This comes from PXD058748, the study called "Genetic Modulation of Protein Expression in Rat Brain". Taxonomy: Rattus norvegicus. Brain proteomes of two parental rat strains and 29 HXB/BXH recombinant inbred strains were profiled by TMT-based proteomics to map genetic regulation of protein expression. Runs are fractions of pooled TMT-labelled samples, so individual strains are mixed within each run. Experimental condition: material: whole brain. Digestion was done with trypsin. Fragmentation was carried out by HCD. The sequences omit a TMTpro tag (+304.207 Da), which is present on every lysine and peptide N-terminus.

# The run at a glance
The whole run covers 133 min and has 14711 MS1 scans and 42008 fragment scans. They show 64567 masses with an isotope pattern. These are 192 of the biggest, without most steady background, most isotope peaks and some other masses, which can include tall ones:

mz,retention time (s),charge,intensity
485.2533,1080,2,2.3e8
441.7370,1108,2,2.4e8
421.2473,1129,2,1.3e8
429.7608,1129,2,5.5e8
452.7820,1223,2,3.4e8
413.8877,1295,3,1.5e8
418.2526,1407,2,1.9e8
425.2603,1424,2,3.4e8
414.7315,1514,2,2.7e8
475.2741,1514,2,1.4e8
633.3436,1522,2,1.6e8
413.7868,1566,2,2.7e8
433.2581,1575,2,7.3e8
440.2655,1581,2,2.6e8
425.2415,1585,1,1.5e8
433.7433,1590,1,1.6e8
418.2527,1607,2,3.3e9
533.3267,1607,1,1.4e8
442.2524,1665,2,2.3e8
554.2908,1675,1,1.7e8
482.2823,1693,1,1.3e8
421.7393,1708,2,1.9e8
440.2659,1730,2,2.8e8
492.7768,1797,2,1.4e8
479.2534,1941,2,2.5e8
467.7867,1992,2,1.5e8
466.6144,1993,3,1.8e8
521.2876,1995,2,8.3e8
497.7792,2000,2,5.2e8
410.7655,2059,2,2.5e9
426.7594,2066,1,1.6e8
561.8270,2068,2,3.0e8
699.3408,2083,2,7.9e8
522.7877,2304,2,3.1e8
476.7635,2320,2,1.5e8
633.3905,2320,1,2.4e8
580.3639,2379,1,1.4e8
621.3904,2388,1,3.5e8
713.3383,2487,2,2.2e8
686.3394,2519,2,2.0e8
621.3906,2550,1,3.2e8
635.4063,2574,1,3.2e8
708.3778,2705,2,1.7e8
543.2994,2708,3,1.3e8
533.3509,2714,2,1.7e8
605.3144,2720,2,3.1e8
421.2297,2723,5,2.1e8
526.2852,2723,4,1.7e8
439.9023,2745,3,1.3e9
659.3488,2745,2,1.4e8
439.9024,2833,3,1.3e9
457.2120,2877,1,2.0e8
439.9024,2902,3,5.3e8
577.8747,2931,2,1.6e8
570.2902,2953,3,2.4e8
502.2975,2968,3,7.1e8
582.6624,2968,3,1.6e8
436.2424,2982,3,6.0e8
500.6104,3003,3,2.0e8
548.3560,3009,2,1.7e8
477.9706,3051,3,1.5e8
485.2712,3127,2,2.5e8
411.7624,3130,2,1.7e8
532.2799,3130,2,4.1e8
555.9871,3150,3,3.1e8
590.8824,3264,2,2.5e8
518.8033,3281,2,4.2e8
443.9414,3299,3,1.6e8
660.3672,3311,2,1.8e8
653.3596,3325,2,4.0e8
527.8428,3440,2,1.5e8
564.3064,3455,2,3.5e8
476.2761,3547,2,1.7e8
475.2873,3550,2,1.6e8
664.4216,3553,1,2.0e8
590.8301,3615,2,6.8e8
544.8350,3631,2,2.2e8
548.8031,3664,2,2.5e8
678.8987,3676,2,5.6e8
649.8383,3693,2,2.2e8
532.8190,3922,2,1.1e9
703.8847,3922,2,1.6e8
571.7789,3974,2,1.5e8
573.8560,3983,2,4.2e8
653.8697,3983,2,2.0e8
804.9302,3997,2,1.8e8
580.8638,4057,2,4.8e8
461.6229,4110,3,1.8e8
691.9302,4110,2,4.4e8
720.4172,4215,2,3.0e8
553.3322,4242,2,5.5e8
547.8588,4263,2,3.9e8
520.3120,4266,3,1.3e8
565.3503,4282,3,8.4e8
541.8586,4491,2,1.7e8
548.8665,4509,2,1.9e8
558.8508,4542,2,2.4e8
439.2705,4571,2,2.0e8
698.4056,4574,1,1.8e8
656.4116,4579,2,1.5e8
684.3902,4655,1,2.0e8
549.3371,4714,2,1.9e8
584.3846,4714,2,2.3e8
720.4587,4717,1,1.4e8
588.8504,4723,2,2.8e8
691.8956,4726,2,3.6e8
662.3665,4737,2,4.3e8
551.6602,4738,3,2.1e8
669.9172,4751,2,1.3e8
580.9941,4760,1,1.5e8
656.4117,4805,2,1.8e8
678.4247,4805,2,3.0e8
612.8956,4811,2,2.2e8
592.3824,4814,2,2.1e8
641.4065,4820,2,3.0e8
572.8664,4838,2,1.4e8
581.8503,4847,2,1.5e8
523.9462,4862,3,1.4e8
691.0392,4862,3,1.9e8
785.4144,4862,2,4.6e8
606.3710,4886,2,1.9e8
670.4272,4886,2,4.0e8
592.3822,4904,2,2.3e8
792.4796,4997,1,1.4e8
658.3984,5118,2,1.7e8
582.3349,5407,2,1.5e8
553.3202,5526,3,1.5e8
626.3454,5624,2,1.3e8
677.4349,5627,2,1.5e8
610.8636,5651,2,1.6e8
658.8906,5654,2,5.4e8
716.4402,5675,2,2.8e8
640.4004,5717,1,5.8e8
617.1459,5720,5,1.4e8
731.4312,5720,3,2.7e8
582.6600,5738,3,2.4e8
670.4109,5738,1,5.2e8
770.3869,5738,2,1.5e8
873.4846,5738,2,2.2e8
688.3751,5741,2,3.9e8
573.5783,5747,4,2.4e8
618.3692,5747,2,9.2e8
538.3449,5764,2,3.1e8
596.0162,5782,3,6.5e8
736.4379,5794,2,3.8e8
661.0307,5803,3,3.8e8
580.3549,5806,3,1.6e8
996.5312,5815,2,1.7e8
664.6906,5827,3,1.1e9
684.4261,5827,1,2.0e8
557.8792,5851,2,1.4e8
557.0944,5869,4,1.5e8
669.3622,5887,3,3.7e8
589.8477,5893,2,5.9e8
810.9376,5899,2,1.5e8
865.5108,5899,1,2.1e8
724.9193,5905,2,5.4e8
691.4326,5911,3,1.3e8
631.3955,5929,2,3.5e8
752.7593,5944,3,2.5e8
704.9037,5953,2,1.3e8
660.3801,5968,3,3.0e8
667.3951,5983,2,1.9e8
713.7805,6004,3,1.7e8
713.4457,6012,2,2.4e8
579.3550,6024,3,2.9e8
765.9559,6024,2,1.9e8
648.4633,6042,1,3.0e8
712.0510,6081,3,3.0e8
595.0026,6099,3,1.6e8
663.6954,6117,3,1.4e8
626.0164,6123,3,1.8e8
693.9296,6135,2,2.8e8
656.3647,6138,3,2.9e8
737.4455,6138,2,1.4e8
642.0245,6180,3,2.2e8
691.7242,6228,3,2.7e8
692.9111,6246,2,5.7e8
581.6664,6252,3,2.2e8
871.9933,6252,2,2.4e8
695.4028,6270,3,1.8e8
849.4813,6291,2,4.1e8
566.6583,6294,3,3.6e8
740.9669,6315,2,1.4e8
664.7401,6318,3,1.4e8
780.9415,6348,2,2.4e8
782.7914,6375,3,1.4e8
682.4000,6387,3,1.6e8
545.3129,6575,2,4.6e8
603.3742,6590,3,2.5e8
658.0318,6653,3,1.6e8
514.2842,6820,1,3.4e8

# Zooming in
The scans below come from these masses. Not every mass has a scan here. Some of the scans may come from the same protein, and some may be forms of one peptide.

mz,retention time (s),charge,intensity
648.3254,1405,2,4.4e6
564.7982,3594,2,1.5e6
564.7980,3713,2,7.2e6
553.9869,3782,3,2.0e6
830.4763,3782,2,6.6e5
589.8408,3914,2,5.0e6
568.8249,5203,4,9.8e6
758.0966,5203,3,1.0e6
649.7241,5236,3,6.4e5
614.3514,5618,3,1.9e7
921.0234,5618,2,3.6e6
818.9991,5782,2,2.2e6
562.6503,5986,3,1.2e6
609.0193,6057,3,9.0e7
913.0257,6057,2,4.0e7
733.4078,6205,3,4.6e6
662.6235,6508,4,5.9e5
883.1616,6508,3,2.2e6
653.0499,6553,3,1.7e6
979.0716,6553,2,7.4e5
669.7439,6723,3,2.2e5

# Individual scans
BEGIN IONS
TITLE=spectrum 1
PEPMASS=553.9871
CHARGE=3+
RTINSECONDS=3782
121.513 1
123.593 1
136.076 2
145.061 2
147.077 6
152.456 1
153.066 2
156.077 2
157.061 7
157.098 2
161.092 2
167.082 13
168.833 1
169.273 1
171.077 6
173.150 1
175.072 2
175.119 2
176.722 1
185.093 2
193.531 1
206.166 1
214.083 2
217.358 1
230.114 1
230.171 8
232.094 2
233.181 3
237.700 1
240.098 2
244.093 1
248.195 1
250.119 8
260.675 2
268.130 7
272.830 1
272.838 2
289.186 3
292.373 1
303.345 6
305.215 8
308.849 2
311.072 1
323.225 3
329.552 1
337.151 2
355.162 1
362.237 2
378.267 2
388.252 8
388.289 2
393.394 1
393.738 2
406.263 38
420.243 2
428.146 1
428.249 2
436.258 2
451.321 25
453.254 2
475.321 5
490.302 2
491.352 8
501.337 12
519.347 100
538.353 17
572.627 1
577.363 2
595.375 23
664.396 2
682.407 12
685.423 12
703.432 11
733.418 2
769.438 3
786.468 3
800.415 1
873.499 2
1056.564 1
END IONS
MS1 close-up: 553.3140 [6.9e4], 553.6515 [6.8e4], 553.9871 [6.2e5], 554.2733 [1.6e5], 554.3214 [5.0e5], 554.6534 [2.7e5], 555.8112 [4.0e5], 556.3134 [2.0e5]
Proposed peptide: TLPSTSSSGSK (prob. 99%)
Source protein: Nuclear factor 1 (Nfic, A0A8I5Y8C6)
Peaks accounted for: SG internal = 145.061, SS-28 internal = 147.077, SS-18 internal = 157.061, PS-28 internal = 157.098, PS-18 internal = 167.082, SS internal = 175.072, PS internal = 185.093, SSG-18 internal = 214.083, SSG internal = 232.094, y2-18^2 = 260.675, y3-18^2 = 289.186, whole tag = 305.215, a1 = 378.267, b1 = 406.263, y1 = 451.321, a2 = 491.352, b2-18 = 501.337, b2 = 519.347, y2 = 538.353, y3-18 = 577.363, y3 = 595.375, y4-18 = 664.396, y4 = 682.407, b4-18 = 685.423, b4 = 703.432, y5 = 769.438, b5-18 = 786.468, b6-18 = 873.499

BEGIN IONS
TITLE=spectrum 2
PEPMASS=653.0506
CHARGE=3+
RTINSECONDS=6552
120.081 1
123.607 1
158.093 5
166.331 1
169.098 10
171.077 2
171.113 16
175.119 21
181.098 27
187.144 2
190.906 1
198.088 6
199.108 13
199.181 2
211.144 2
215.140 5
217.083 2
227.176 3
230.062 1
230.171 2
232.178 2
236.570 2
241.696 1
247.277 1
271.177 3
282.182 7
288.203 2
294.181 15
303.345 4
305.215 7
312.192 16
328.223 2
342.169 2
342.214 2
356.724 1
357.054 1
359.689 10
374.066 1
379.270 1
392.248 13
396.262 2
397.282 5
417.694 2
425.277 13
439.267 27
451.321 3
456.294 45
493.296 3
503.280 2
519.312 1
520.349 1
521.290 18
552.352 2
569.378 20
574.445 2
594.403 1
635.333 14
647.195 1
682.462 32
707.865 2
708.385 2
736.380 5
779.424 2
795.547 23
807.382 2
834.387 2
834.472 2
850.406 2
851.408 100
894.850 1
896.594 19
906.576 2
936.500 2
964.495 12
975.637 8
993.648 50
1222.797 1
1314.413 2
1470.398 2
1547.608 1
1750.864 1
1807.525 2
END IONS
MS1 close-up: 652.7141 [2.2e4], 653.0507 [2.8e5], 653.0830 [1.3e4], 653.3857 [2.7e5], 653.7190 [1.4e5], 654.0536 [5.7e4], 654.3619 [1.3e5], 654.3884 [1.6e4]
Proposed peptide: SENTDIPTLLIPAIR (prob. 99%)
Source protein: Heparan sulfate proteoglycan 2 (Hspg2, F1LTJ5)
Peaks accounted for: y1-17 = 158.093, PA internal = 169.098, PT-28 internal = 171.113, y1 = 175.119, PT-18 internal = 181.098, TL-28 internal = 187.144, PT internal = 199.108, LL-28 internal = 199.181, IP internal = 211.144, TL internal = 215.140, TD internal = 217.083, LL internal = 227.176, y2-17 = 271.177, IPA internal = 282.182, y2 = 288.203, IPT-18 internal = 294.181, whole tag = 305.215, IPT internal = 312.192, TLL internal = 328.223, y3-17 = 342.214, b1 = 392.248, IPTL internal = 425.277, y4-17 = 439.267, y4 = 456.294, a2 = 493.296, b2-18 = 503.280, b2 = 521.290, y5-17 = 552.352, y5 = 569.378, b3 = 635.333, y6 = 682.462, a4 = 708.385, b4 = 736.380, y7 = 795.547, b5-17 = 834.387, b5 = 851.408, y8 = 896.594, a6 = 936.500, b6 = 964.495, y9-18 = 975.637, y9 = 993.648

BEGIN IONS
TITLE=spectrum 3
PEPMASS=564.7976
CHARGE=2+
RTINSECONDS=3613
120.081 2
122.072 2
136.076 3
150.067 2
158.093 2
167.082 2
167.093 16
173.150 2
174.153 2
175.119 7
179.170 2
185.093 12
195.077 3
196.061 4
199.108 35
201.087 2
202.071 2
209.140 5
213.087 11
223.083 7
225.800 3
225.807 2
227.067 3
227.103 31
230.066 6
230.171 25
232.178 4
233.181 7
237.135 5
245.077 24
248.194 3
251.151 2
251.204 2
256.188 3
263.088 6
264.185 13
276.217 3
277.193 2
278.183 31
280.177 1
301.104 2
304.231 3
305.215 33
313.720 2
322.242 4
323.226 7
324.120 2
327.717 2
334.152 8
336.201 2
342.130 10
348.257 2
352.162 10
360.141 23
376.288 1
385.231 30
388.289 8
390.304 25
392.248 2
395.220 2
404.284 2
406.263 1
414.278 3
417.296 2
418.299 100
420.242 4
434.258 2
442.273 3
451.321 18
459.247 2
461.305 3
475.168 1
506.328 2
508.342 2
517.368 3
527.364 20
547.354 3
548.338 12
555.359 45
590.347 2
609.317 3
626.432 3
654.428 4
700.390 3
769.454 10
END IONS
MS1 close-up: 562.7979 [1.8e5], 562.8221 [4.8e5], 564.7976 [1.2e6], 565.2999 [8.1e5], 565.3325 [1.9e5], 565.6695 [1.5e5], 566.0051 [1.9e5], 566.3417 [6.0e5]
Proposed peptide: IHVDEDP (prob. 65%); other (prob. 35%)
Source protein: Zinc finger protein 354A (Znf354a, Q02975), if the peptide is right
Peaks accounted for: y2-18 = 213.087, whole tag = 305.215, y3-18 = 342.130, HVD internal = 352.162, y3 = 360.141, b4^2 = 385.231, a1 = 390.304, b1 = 418.299, y4 = 475.168, a2 = 527.364, b2 = 555.359, a3 = 626.432, b3 = 654.428, b4 = 769.454

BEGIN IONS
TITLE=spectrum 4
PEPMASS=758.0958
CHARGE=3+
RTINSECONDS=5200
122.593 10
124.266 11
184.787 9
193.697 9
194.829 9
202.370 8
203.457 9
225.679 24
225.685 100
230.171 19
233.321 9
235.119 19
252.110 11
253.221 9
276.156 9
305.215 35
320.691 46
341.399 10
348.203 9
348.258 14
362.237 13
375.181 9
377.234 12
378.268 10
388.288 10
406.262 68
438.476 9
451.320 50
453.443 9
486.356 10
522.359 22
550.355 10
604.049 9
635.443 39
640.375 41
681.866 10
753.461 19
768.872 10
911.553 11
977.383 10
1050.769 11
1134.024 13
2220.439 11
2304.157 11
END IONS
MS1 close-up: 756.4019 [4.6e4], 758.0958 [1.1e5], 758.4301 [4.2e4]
Proposed peptide: TPHLAGTQHNFELAK (prob. 99%)
Source protein: Glutamate carboxypeptidase 2 (Folh1, P70627)
Peaks accounted for: whole tag = 305.215, b3^2 = 320.691, PHL internal = 348.203, b4^2 = 377.234, a1 = 378.268, b1 = 406.262, y1 = 451.320, y2 = 522.359, y3 = 635.443, b3 = 640.375, b4 = 753.461, y5 = 911.553

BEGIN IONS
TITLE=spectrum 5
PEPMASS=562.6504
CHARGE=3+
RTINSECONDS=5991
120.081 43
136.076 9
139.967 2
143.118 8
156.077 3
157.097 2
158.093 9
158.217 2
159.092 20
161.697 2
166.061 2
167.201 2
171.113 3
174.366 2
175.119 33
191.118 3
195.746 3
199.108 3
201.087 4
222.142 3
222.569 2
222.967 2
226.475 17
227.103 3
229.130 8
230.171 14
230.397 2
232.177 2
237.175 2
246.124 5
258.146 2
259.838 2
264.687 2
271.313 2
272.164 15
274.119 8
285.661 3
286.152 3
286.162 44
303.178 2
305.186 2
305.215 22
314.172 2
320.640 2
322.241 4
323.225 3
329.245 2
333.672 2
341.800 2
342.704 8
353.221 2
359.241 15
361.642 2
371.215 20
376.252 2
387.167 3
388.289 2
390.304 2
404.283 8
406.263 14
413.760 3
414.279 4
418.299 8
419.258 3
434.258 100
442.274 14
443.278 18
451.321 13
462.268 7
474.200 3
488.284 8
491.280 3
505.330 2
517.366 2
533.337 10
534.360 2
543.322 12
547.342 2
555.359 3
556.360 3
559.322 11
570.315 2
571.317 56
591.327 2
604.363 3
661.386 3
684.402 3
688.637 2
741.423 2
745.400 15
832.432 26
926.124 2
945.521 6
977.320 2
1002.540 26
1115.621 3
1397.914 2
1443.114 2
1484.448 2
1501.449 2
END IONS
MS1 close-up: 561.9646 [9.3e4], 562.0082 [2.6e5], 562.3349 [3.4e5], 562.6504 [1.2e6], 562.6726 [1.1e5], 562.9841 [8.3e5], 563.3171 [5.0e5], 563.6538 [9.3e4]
Proposed peptide: EHLGLSWAELAR (prob. 99%)
Source protein: Ankyrin 1 (Ank1, A0A8I5ZJ94)
Peaks accounted for: LG-28 internal = 143.118, y1-17 = 158.093, immonium W = 159.092, LG internal = 171.113, y1 = 175.119, AE internal = 201.087, y2-17 = 229.130, SW-28 internal = 246.124, GLS internal = 258.146, SW internal = 274.119, b2^2 = 286.162, whole tag = 305.215, AEL internal = 314.172, b3^2 = 342.704, y3 = 359.241, b4^2 = 371.215, WAE internal = 387.167, a1 = 406.263, b1 = 434.258, b6-18^2 = 462.268, SWAE internal = 474.200, y4 = 488.284, a2 = 543.322, y5 = 559.322, b2 = 571.317, b3 = 684.402, b4 = 741.423, y6 = 745.400, y7 = 832.432, y8 = 945.521, y9 = 1002.540, y10 = 1115.621

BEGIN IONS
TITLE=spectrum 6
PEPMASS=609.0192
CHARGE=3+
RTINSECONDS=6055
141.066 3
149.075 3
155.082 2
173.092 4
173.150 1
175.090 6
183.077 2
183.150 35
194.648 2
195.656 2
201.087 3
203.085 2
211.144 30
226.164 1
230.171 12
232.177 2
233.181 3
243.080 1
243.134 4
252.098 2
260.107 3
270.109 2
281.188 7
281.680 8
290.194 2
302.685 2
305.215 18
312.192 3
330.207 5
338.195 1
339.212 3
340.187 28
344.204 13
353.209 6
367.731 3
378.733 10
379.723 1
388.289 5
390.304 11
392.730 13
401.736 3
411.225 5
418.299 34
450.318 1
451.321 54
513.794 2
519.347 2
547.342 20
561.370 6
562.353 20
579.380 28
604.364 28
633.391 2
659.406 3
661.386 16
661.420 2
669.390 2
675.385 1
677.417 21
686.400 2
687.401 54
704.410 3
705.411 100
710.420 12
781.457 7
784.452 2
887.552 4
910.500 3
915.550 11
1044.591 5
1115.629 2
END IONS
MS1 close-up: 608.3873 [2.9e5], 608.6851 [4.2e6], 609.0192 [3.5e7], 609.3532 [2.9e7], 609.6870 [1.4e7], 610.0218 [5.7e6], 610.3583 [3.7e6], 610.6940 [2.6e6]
Proposed peptide: IEGTPLEAMQK (prob. 99%)
Source protein: NADH dehydrogenase [ubiquinone] 1 beta subcomplex subunit 3 (Ndufb3, A0A8I5Y9A4)
Peaks accounted for: EA-28 internal = 173.092, AM-28 internal = 175.090, EA-18 internal = 183.077, PL-28 internal = 183.150, EA internal = 201.087, AM internal = 203.085, PL internal = 211.144, y1^2 = 226.164, LE internal = 243.134, MQ internal = 260.107, y2-17^2 = 281.680, y2^2 = 290.194, whole tag = 305.215, TPL internal = 312.192, PLE internal = 340.187, a1 = 390.304, PLEA internal = 411.225, b1 = 418.299, y1 = 451.321, a2 = 519.347, b2 = 547.342, y2-18 = 561.370, y2-17 = 562.353, y2 = 579.380, b3 = 604.364, a4 = 677.417, b4-18 = 687.401, b4 = 705.411, y3 = 710.420, y4 = 781.457, b5-18 = 784.452, a6 = 887.552, y5 = 910.500, b6 = 915.550, b7 = 1044.591, b8 = 1115.629

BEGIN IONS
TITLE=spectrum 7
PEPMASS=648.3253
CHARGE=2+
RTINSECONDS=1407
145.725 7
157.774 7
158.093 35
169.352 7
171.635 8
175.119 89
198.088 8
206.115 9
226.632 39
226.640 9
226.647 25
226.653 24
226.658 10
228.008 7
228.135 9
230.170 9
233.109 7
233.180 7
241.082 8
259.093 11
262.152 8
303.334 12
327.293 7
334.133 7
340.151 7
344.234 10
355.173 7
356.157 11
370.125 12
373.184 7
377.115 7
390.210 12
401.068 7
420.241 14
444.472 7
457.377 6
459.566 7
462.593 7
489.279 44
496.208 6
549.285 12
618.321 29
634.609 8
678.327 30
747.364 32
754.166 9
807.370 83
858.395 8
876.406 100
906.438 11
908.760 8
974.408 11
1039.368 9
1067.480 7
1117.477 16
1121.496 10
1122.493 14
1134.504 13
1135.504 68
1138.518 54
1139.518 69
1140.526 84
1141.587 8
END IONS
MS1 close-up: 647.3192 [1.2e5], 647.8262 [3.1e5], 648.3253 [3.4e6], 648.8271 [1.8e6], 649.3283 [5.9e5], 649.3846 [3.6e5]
Proposed peptide: DEEEVQSR (prob. 99%)
Source protein: Transient receptor potential cation channel subfamily M member 3 (Trpm3, A0A8I6ALW5)
Peaks accounted for: y1-17 = 158.093, y1 = 175.119, VQ internal = 228.135, EE-18 internal = 241.082, EE internal = 259.093, y2 = 262.152, y3-17 = 373.184, y3 = 390.210, b1 = 420.241, y4 = 489.279, b2 = 549.285, y5 = 618.321, b3 = 678.327, y6 = 747.364, b4 = 807.370, y7-18 = 858.395, y7 = 876.406, b5 = 906.438

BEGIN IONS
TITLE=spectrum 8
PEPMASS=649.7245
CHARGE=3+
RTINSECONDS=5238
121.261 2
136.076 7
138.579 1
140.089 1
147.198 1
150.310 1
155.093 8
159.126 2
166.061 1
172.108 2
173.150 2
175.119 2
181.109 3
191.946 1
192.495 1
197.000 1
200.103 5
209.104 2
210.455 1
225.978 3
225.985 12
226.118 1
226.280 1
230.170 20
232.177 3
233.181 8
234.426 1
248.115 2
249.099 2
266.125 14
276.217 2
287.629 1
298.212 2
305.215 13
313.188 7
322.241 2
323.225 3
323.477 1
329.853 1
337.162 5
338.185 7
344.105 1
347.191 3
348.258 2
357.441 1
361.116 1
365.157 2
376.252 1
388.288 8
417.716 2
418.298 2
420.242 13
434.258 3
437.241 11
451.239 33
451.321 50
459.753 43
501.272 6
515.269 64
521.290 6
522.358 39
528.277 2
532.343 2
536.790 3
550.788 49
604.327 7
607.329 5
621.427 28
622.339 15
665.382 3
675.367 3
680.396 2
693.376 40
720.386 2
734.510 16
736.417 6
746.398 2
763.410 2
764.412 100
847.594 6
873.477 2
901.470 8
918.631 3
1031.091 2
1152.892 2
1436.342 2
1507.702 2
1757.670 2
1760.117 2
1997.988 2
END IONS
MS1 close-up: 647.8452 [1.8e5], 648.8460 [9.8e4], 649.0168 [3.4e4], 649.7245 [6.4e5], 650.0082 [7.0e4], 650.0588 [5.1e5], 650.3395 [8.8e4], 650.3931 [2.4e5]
Proposed peptide: DTTAAHQALLVAK (prob. 99%)
Source protein: Solute carrier family 12 member 7 (Slc12a7, Q5RK27)
Peaks accounted for: QA-28 internal = 172.108, AH-28 internal = 181.109, QA internal = 200.103, AH internal = 209.104, HQ internal = 266.125, ALL internal = 298.212, whole tag = 305.215, QAL internal = 313.188, AHQ internal = 337.162, b1 = 420.242, b6^2 = 451.239, y1 = 451.321, b7^2 = 515.269, b2 = 521.290, y2 = 522.358, b8^2 = 550.788, b3-18 = 604.327, b9^2 = 607.329, y3 = 621.427, b3 = 622.339, a4 = 665.382, b4-18 = 675.367, b4 = 693.376, y4 = 734.510, a5 = 736.417, b5-18 = 746.398, b5 = 764.412, y5 = 847.594, a6 = 873.477, b6 = 901.470, y6 = 918.631

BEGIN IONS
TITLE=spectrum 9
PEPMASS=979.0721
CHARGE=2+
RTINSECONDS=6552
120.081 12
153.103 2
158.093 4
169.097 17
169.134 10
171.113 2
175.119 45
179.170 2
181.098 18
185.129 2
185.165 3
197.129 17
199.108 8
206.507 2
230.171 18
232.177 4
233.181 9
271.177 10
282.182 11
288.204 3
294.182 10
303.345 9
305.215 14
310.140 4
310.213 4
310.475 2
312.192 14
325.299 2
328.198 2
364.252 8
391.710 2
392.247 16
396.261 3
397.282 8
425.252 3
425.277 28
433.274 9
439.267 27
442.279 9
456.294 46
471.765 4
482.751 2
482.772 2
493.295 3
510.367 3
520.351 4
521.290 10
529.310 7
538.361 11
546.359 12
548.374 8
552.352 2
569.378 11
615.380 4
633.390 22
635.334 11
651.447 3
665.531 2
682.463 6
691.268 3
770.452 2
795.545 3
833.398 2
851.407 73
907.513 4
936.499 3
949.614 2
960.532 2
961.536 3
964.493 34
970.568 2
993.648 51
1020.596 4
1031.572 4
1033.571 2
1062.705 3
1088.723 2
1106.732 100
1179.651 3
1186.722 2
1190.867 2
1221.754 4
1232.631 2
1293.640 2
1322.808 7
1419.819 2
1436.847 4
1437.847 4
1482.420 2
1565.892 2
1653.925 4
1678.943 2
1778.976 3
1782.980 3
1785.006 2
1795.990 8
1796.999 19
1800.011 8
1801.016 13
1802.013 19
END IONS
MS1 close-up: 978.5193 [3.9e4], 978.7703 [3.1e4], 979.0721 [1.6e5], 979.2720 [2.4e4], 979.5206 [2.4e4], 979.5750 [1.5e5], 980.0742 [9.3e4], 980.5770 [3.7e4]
Same neutral mass as scan 2, at another charge and at about the same time. Recurring here: that scan's b6, y1, y2, y4, y5, y6, y7 and y9.
Proposed peptide: SENTDIPTLLIPAIR (prob. 99%)
Source protein: Heparan sulfate proteoglycan 2 (Hspg2, F1LTJ5)
Peaks accounted for: y1-17 = 158.093, PA internal = 169.097, PT-28 internal = 171.113, y1 = 175.119, PT-18 internal = 181.098, AI internal = 185.129, PT internal = 199.108, y2-17 = 271.177, IPA internal = 282.182, y2 = 288.204, IPT-18 internal = 294.182, whole tag = 305.215, IPT internal = 312.192, a1 = 364.252, b1 = 392.247, IPTL internal = 425.277, y4-17 = 439.267, y4 = 456.294, a2 = 493.295, b2 = 521.290, PTLLI internal = 538.361, y5-17 = 552.352, y5 = 569.378, b3 = 635.334, y6 = 682.463, y7 = 795.545, b5-18 = 833.398, b5 = 851.407, a6 = 936.499, b6 = 964.493, y9 = 993.648, y10-18 = 1088.723, y10 = 1106.732, y11 = 1221.754, y12 = 1322.808, y13-17 = 1419.819, y13 = 1436.847, y13 isotope = 1437.847, y14 = 1565.892

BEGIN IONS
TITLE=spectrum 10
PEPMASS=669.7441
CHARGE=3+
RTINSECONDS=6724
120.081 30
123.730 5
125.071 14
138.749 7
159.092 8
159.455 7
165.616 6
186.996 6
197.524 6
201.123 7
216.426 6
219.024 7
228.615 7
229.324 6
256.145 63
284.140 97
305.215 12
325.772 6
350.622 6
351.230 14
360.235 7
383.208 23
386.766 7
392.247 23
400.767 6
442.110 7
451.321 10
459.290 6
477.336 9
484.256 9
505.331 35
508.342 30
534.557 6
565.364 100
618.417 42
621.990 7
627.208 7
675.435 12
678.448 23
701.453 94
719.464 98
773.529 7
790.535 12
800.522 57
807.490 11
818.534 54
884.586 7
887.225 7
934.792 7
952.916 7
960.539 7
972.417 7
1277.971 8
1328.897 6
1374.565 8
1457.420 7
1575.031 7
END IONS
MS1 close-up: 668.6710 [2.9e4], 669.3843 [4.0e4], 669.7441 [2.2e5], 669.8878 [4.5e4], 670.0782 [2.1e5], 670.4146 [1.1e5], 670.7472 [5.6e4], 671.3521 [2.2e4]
Proposed peptide: SILTVPWVELGGK (prob. 99%)
Source protein: Oxysterol-binding protein (Osbpl11, A6IRL8)
Peaks accounted for: immonium W = 159.092, TV internal = 201.123, PW-28 internal = 256.145, PW internal = 284.140, whole tag = 305.215, VPW internal = 383.208, b1 = 392.247, y1 = 451.321, a2 = 477.336, TVPW internal = 484.256, b2 = 505.331, y2 = 508.342, y3 = 565.364, b3 = 618.417, y4 = 678.448, b4-18 = 701.453, b4 = 719.464, a5 = 790.535, b5-18 = 800.522, y5 = 807.490, b5 = 818.534

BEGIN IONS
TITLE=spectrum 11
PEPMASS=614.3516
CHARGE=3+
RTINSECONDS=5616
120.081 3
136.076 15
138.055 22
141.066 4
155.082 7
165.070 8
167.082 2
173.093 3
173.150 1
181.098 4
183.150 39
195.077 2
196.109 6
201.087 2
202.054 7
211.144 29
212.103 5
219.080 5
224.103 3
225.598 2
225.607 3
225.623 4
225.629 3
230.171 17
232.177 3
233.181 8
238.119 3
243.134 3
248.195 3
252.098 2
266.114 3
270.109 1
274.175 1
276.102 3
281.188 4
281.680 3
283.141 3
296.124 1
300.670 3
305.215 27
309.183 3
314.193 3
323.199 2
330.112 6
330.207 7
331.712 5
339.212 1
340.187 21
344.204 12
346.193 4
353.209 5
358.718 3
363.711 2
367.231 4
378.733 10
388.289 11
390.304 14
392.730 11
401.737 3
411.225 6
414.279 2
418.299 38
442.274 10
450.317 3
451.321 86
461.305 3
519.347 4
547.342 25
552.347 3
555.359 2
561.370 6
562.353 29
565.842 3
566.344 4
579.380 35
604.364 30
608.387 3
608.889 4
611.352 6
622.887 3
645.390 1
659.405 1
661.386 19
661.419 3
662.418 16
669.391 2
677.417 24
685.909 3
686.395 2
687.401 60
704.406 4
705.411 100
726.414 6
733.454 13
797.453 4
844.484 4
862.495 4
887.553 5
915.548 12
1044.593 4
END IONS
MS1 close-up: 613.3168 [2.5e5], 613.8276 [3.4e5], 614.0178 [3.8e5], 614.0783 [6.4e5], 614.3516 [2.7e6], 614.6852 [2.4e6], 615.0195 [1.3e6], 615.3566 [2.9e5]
Compared with scan 6, the neutral mass is about 16.00 Da heavier. The peaks in common include scan 6's b1, b2, b3, b4, b6, b7, y1 and y2. Shifted by that mass: scan 6's y3 to 726.414, y4 to 797.453.
Proposed peptide: IEGTPLEAM[Oxidation]QK (prob. 99%)
Source protein: NADH dehydrogenase [ubiquinone] 1 beta subcomplex subunit 3 (Ndufb3, A0A8I5Y9A4)
Peaks accounted for: EA-28 internal = 173.093, PL-28 internal = 183.150, EA internal = 201.087, PL internal = 211.144, AM[Oxidation] internal = 219.080, LE internal = 243.134, M[Oxidation]Q internal = 276.102, y2-17^2 = 281.680, whole tag = 305.215, y3-64^2 = 331.712, PLE internal = 340.187, y3^2 = 363.711, a1 = 390.304, PLEA internal = 411.225, b1 = 418.299, y1 = 451.321, a2 = 519.347, b2 = 547.342, y2-18 = 561.370, y2-17 = 562.353, y2 = 579.380, b3 = 604.364, y3-64 = 662.418, a4 = 677.417, b4-18 = 687.401, b4 = 705.411, y3 = 726.414, y4-64 = 733.454, y4 = 797.453, y5-64 = 862.495, a6 = 887.553, b6 = 915.548, b7 = 1044.593

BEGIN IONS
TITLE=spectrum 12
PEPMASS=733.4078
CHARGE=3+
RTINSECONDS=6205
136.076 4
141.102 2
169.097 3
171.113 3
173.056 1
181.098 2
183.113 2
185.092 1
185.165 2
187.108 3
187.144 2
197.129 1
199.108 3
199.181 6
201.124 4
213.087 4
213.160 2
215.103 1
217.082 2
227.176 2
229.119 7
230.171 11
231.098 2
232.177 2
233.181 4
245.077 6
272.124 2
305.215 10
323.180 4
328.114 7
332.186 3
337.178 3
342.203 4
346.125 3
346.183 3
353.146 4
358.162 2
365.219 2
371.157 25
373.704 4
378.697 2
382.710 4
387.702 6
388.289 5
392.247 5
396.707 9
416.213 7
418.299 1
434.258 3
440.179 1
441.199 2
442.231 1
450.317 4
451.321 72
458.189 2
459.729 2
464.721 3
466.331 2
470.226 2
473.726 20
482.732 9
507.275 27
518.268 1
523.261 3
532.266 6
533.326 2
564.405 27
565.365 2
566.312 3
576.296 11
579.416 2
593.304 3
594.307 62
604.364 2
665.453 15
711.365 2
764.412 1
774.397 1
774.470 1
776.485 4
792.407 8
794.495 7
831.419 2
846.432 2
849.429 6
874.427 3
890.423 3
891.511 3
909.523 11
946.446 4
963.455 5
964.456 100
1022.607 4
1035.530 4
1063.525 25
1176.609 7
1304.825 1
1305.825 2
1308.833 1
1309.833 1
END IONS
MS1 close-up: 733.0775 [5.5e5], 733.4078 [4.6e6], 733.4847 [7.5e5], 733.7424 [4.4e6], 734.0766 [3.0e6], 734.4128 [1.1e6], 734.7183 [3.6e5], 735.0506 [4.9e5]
Proposed peptide: SDSPTGDVLLDETLK (prob. 99%)
Source protein: Golgi phosphoprotein 3-like (Golph3l, Q66H74)
Peaks accounted for: PT-28 internal = 171.113, GD internal = 173.056, PT-18 internal = 181.098, SP internal = 185.092, VL-28 internal = 185.165, DV-28 internal = 187.108, PT internal = 199.108, LL-28 internal = 199.181, LD-28 internal = 201.124, ET-18 internal = 213.087, VL internal = 213.160, DV internal = 215.103, DE-28 internal = 217.082, LL internal = 227.176, LD internal = 229.119, ET internal = 231.098, DE internal = 245.077, GDV internal = 272.124, whole tag = 305.215, DET-18 internal = 328.114, LLD internal = 342.203, DET internal = 346.125, LDE internal = 358.162, PTGD internal = 371.157, b1 = 392.247, y1 = 451.321, PTGDV internal = 470.226, b2 = 507.275, y2 = 564.405, a3 = 566.312, b3-18 = 576.296, b3 = 594.307, y3 = 665.453, a5 = 764.412, b5-18 = 774.397, y4-18 = 776.485, b5 = 792.407, y4 = 794.495, b6-18 = 831.419, b6 = 849.429, y5-18 = 891.511, y5 = 909.523, b7-18 = 946.446, b7 = 964.456, y6 = 1022.607, a8 = 1035.530, b8 = 1063.525, b9 = 1176.609

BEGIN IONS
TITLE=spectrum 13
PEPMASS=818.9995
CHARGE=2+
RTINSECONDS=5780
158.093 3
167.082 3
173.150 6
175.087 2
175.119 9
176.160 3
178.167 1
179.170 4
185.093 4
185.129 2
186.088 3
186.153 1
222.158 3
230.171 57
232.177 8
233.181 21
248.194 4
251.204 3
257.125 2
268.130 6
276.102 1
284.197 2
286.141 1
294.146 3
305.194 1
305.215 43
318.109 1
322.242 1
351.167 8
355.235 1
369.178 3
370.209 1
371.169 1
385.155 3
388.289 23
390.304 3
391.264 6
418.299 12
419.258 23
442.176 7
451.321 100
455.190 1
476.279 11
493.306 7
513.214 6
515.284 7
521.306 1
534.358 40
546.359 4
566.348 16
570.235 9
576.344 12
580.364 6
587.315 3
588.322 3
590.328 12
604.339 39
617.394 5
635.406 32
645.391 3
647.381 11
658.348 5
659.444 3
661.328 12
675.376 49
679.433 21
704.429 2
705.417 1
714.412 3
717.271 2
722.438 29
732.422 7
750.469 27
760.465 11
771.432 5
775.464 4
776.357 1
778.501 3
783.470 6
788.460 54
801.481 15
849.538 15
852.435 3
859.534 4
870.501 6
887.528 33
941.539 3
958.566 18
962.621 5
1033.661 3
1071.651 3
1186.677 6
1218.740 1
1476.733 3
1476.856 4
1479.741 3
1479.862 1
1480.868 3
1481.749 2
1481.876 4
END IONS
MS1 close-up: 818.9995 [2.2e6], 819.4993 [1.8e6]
Proposed peptide: NGQALVALDK (prob. 99%)
Source protein: Actin-binding LIM protein 2 (Ablim2, Q6KC51)
Peaks accounted for: GQ-28 internal = 158.093, AL internal = 185.129, GQ internal = 186.088, GQA internal = 257.125, ALV internal = 284.197, whole tag = 305.215, ALVA internal = 355.235, GQAL internal = 370.209, a1 = 391.264, b1 = 419.258, y1 = 451.321, b2 = 476.279, y2 = 566.348, a3 = 576.344, b3-17 = 587.315, b3 = 604.339, a4 = 647.381, b4-17 = 658.348, b4 = 675.376, y3 = 679.433, y4 = 750.469, a5 = 760.465, b5-17 = 771.432, b5 = 788.460, y5 = 849.538, a6 = 859.534, b6-17 = 870.501, b6 = 887.528, b7-17 = 941.539, b7 = 958.566, y6 = 962.621, y7 = 1033.661, b8 = 1071.651, b9 = 1186.677, y9 = 1218.740

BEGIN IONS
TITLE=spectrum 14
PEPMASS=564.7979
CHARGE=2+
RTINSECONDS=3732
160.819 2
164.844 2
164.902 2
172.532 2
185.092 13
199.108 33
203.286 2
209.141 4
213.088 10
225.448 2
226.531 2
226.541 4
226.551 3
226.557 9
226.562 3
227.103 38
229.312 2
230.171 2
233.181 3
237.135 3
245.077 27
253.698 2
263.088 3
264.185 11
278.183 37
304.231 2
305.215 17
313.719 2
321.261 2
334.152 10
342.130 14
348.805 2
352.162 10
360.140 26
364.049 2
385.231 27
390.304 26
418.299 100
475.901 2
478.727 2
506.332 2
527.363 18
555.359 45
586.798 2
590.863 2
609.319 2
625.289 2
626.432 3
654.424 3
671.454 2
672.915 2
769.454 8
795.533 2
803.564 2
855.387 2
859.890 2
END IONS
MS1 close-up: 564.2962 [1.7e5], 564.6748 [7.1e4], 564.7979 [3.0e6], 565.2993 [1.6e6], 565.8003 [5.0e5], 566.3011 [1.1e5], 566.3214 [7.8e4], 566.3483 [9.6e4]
Proposed peptide: IHVDEDP (prob. 50%); other (prob. 50%)
Source protein: Zinc finger protein 354A (Znf354a, Q02975), if the peptide is right
Peaks accounted for: HV-28 internal = 209.141, y2-18 = 213.088, HV internal = 237.135, DE internal = 245.077, whole tag = 305.215, y3-18 = 342.130, HVD internal = 352.162, y3 = 360.140, b4^2 = 385.231, a1 = 390.304, b1 = 418.299, a2 = 527.363, b2 = 555.359, a3 = 626.432, b3 = 654.424, b4 = 769.454

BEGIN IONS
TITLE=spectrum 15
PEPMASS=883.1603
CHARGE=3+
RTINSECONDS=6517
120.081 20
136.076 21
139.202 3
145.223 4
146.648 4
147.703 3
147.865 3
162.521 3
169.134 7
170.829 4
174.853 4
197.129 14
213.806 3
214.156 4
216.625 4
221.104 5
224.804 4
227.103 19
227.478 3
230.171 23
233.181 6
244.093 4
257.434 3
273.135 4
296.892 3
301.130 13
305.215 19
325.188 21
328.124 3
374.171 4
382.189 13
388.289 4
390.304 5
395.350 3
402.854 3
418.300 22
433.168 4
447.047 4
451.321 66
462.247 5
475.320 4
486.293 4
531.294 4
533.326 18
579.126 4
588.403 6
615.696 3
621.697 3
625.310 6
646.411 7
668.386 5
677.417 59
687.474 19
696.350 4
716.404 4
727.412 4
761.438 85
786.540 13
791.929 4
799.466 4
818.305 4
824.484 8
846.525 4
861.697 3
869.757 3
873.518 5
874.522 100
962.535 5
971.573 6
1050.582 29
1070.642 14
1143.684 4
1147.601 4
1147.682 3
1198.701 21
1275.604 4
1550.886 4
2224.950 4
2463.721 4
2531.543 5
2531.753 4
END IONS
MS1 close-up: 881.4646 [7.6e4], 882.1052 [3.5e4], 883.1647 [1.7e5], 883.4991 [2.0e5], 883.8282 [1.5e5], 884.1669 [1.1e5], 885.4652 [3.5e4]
Proposed peptide: LDLDLPVQHYVPEFPEK (prob. 99%)
Source protein: Serine beta-lactamase-like protein LACTB, mitochondrial (Lactb, D3ZFJ6)
Peaks accounted for: immonium F = 120.081, immonium Y = 136.076, PV-28 internal = 169.134, PV internal = 197.129, PE internal = 227.103, HY-28 internal = 273.135, HY internal = 301.130, whole tag = 305.215, PVQ internal = 325.188, PEF internal = 374.171, a1 = 390.304, b1 = 418.300, y1 = 451.321, PVQH internal = 462.247, b2 = 533.326, PVQHY internal = 625.310, b3 = 646.411, b9^2 = 668.386, y3 = 677.417, b4 = 761.438, y4 = 824.484, a5 = 846.525, b5 = 874.522, b6 = 971.573, y6 = 1050.582, b7 = 1070.642, b8 = 1198.701

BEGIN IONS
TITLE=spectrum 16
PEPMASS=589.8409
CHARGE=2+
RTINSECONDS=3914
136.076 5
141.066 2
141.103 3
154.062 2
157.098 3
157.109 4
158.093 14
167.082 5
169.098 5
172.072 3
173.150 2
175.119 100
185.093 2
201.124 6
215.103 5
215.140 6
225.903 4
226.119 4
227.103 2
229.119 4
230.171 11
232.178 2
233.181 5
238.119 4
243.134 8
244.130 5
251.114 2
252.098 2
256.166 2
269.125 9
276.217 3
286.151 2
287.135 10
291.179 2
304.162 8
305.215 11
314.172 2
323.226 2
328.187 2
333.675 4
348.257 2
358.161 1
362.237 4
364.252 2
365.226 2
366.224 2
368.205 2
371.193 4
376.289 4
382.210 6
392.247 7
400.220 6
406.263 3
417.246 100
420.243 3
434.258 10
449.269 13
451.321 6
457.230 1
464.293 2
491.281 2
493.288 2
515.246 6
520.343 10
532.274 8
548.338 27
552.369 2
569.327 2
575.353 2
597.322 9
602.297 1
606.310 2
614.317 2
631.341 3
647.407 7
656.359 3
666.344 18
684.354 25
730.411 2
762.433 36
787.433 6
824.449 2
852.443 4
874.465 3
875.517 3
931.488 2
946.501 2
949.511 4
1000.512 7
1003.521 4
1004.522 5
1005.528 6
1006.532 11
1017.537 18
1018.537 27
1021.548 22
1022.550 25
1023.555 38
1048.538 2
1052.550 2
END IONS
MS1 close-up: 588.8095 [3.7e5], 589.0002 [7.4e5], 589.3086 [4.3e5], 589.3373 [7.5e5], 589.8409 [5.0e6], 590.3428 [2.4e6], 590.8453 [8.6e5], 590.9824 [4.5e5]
Proposed peptide: SGVVDLER (prob. 99%)
Source protein: MIA SH3 domain ER export factor 3 (Mia3, A0ABK0LMS4)
Peaks accounted for: GV internal = 157.098, y1-18 = 157.109, y1-17 = 158.093, y1 = 175.119, DL-28 internal = 201.124, VD internal = 215.103, LE-28 internal = 215.140, DL internal = 229.119, LE internal = 243.134, GVV internal = 256.166, y2-18 = 286.151, y2-17 = 287.135, y2 = 304.162, whole tag = 305.215, VVD internal = 314.172, VDL internal = 328.187, DLE internal = 358.161, a1 = 364.252, GVVD internal = 371.193, b1 = 392.247, y3-17 = 400.220, y3 = 417.246, b2 = 449.269, VDLE internal = 457.230, y4-17 = 515.246, a3 = 520.343, y4 = 532.274, b3 = 548.338, y5-17 = 614.317, y5 = 631.341, b4 = 647.407, y6 = 730.411, b5 = 762.433, y7 = 787.433, b6 = 875.517

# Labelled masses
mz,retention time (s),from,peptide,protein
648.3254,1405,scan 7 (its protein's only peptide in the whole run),DEEEVQSR,Trpm3 (rests on one peptide)
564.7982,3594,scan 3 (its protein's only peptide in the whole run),IHVDEDP (uncertain),"Znf354a, if the peptide is right (rests on one peptide)"
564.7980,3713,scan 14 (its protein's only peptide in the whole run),IHVDEDP (uncertain),"Znf354a, if the peptide is right (rests on one peptide)"
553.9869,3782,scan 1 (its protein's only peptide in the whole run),TLPSTSSSGSK,Nfic (rests on one peptide)
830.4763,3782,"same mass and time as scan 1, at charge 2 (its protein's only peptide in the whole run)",TLPSTSSSGSK,Nfic (rests on one peptide)
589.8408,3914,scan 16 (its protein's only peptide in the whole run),SGVVDLER,Mia3 (rests on one peptide)
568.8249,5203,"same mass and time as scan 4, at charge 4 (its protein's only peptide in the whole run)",TPHLAGTQHNFELAK,Folh1 (rests on one peptide)
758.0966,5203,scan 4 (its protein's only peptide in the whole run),TPHLAGTQHNFELAK,Folh1 (rests on one peptide)
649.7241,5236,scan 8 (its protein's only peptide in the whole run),DTTAAHQALLVAK,Slc12a7 (rests on one peptide)
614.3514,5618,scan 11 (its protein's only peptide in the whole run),IEGTPLEAM[Oxidation]QK,Ndufb3 (rests on one peptide)
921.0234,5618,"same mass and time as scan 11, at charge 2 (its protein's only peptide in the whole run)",IEGTPLEAM[Oxidation]QK,Ndufb3 (rests on one peptide)
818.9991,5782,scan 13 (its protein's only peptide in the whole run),NGQALVALDK,Ablim2 (rests on one peptide)
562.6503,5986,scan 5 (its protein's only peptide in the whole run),EHLGLSWAELAR,Ank1 (rests on one peptide)
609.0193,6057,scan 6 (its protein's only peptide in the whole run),IEGTPLEAMQK,Ndufb3 (rests on one peptide)
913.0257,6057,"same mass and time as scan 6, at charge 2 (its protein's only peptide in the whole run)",IEGTPLEAMQK,Ndufb3 (rests on one peptide)
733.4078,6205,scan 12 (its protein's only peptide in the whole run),SDSPTGDVLLDETLK,Golph3l (rests on one peptide)
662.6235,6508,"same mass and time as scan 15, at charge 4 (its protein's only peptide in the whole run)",LDLDLPVQHYVPEFPEK,Lactb (rests on one peptide)
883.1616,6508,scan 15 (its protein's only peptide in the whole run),LDLDLPVQHYVPEFPEK,Lactb (rests on one peptide)
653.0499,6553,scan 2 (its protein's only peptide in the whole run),SENTDIPTLLIPAIR,Hspg2 (rests on one peptide)
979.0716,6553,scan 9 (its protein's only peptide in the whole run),SENTDIPTLLIPAIR,Hspg2 (rests on one peptide)
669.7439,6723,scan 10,SILTVPWVELGGK,Osbpl11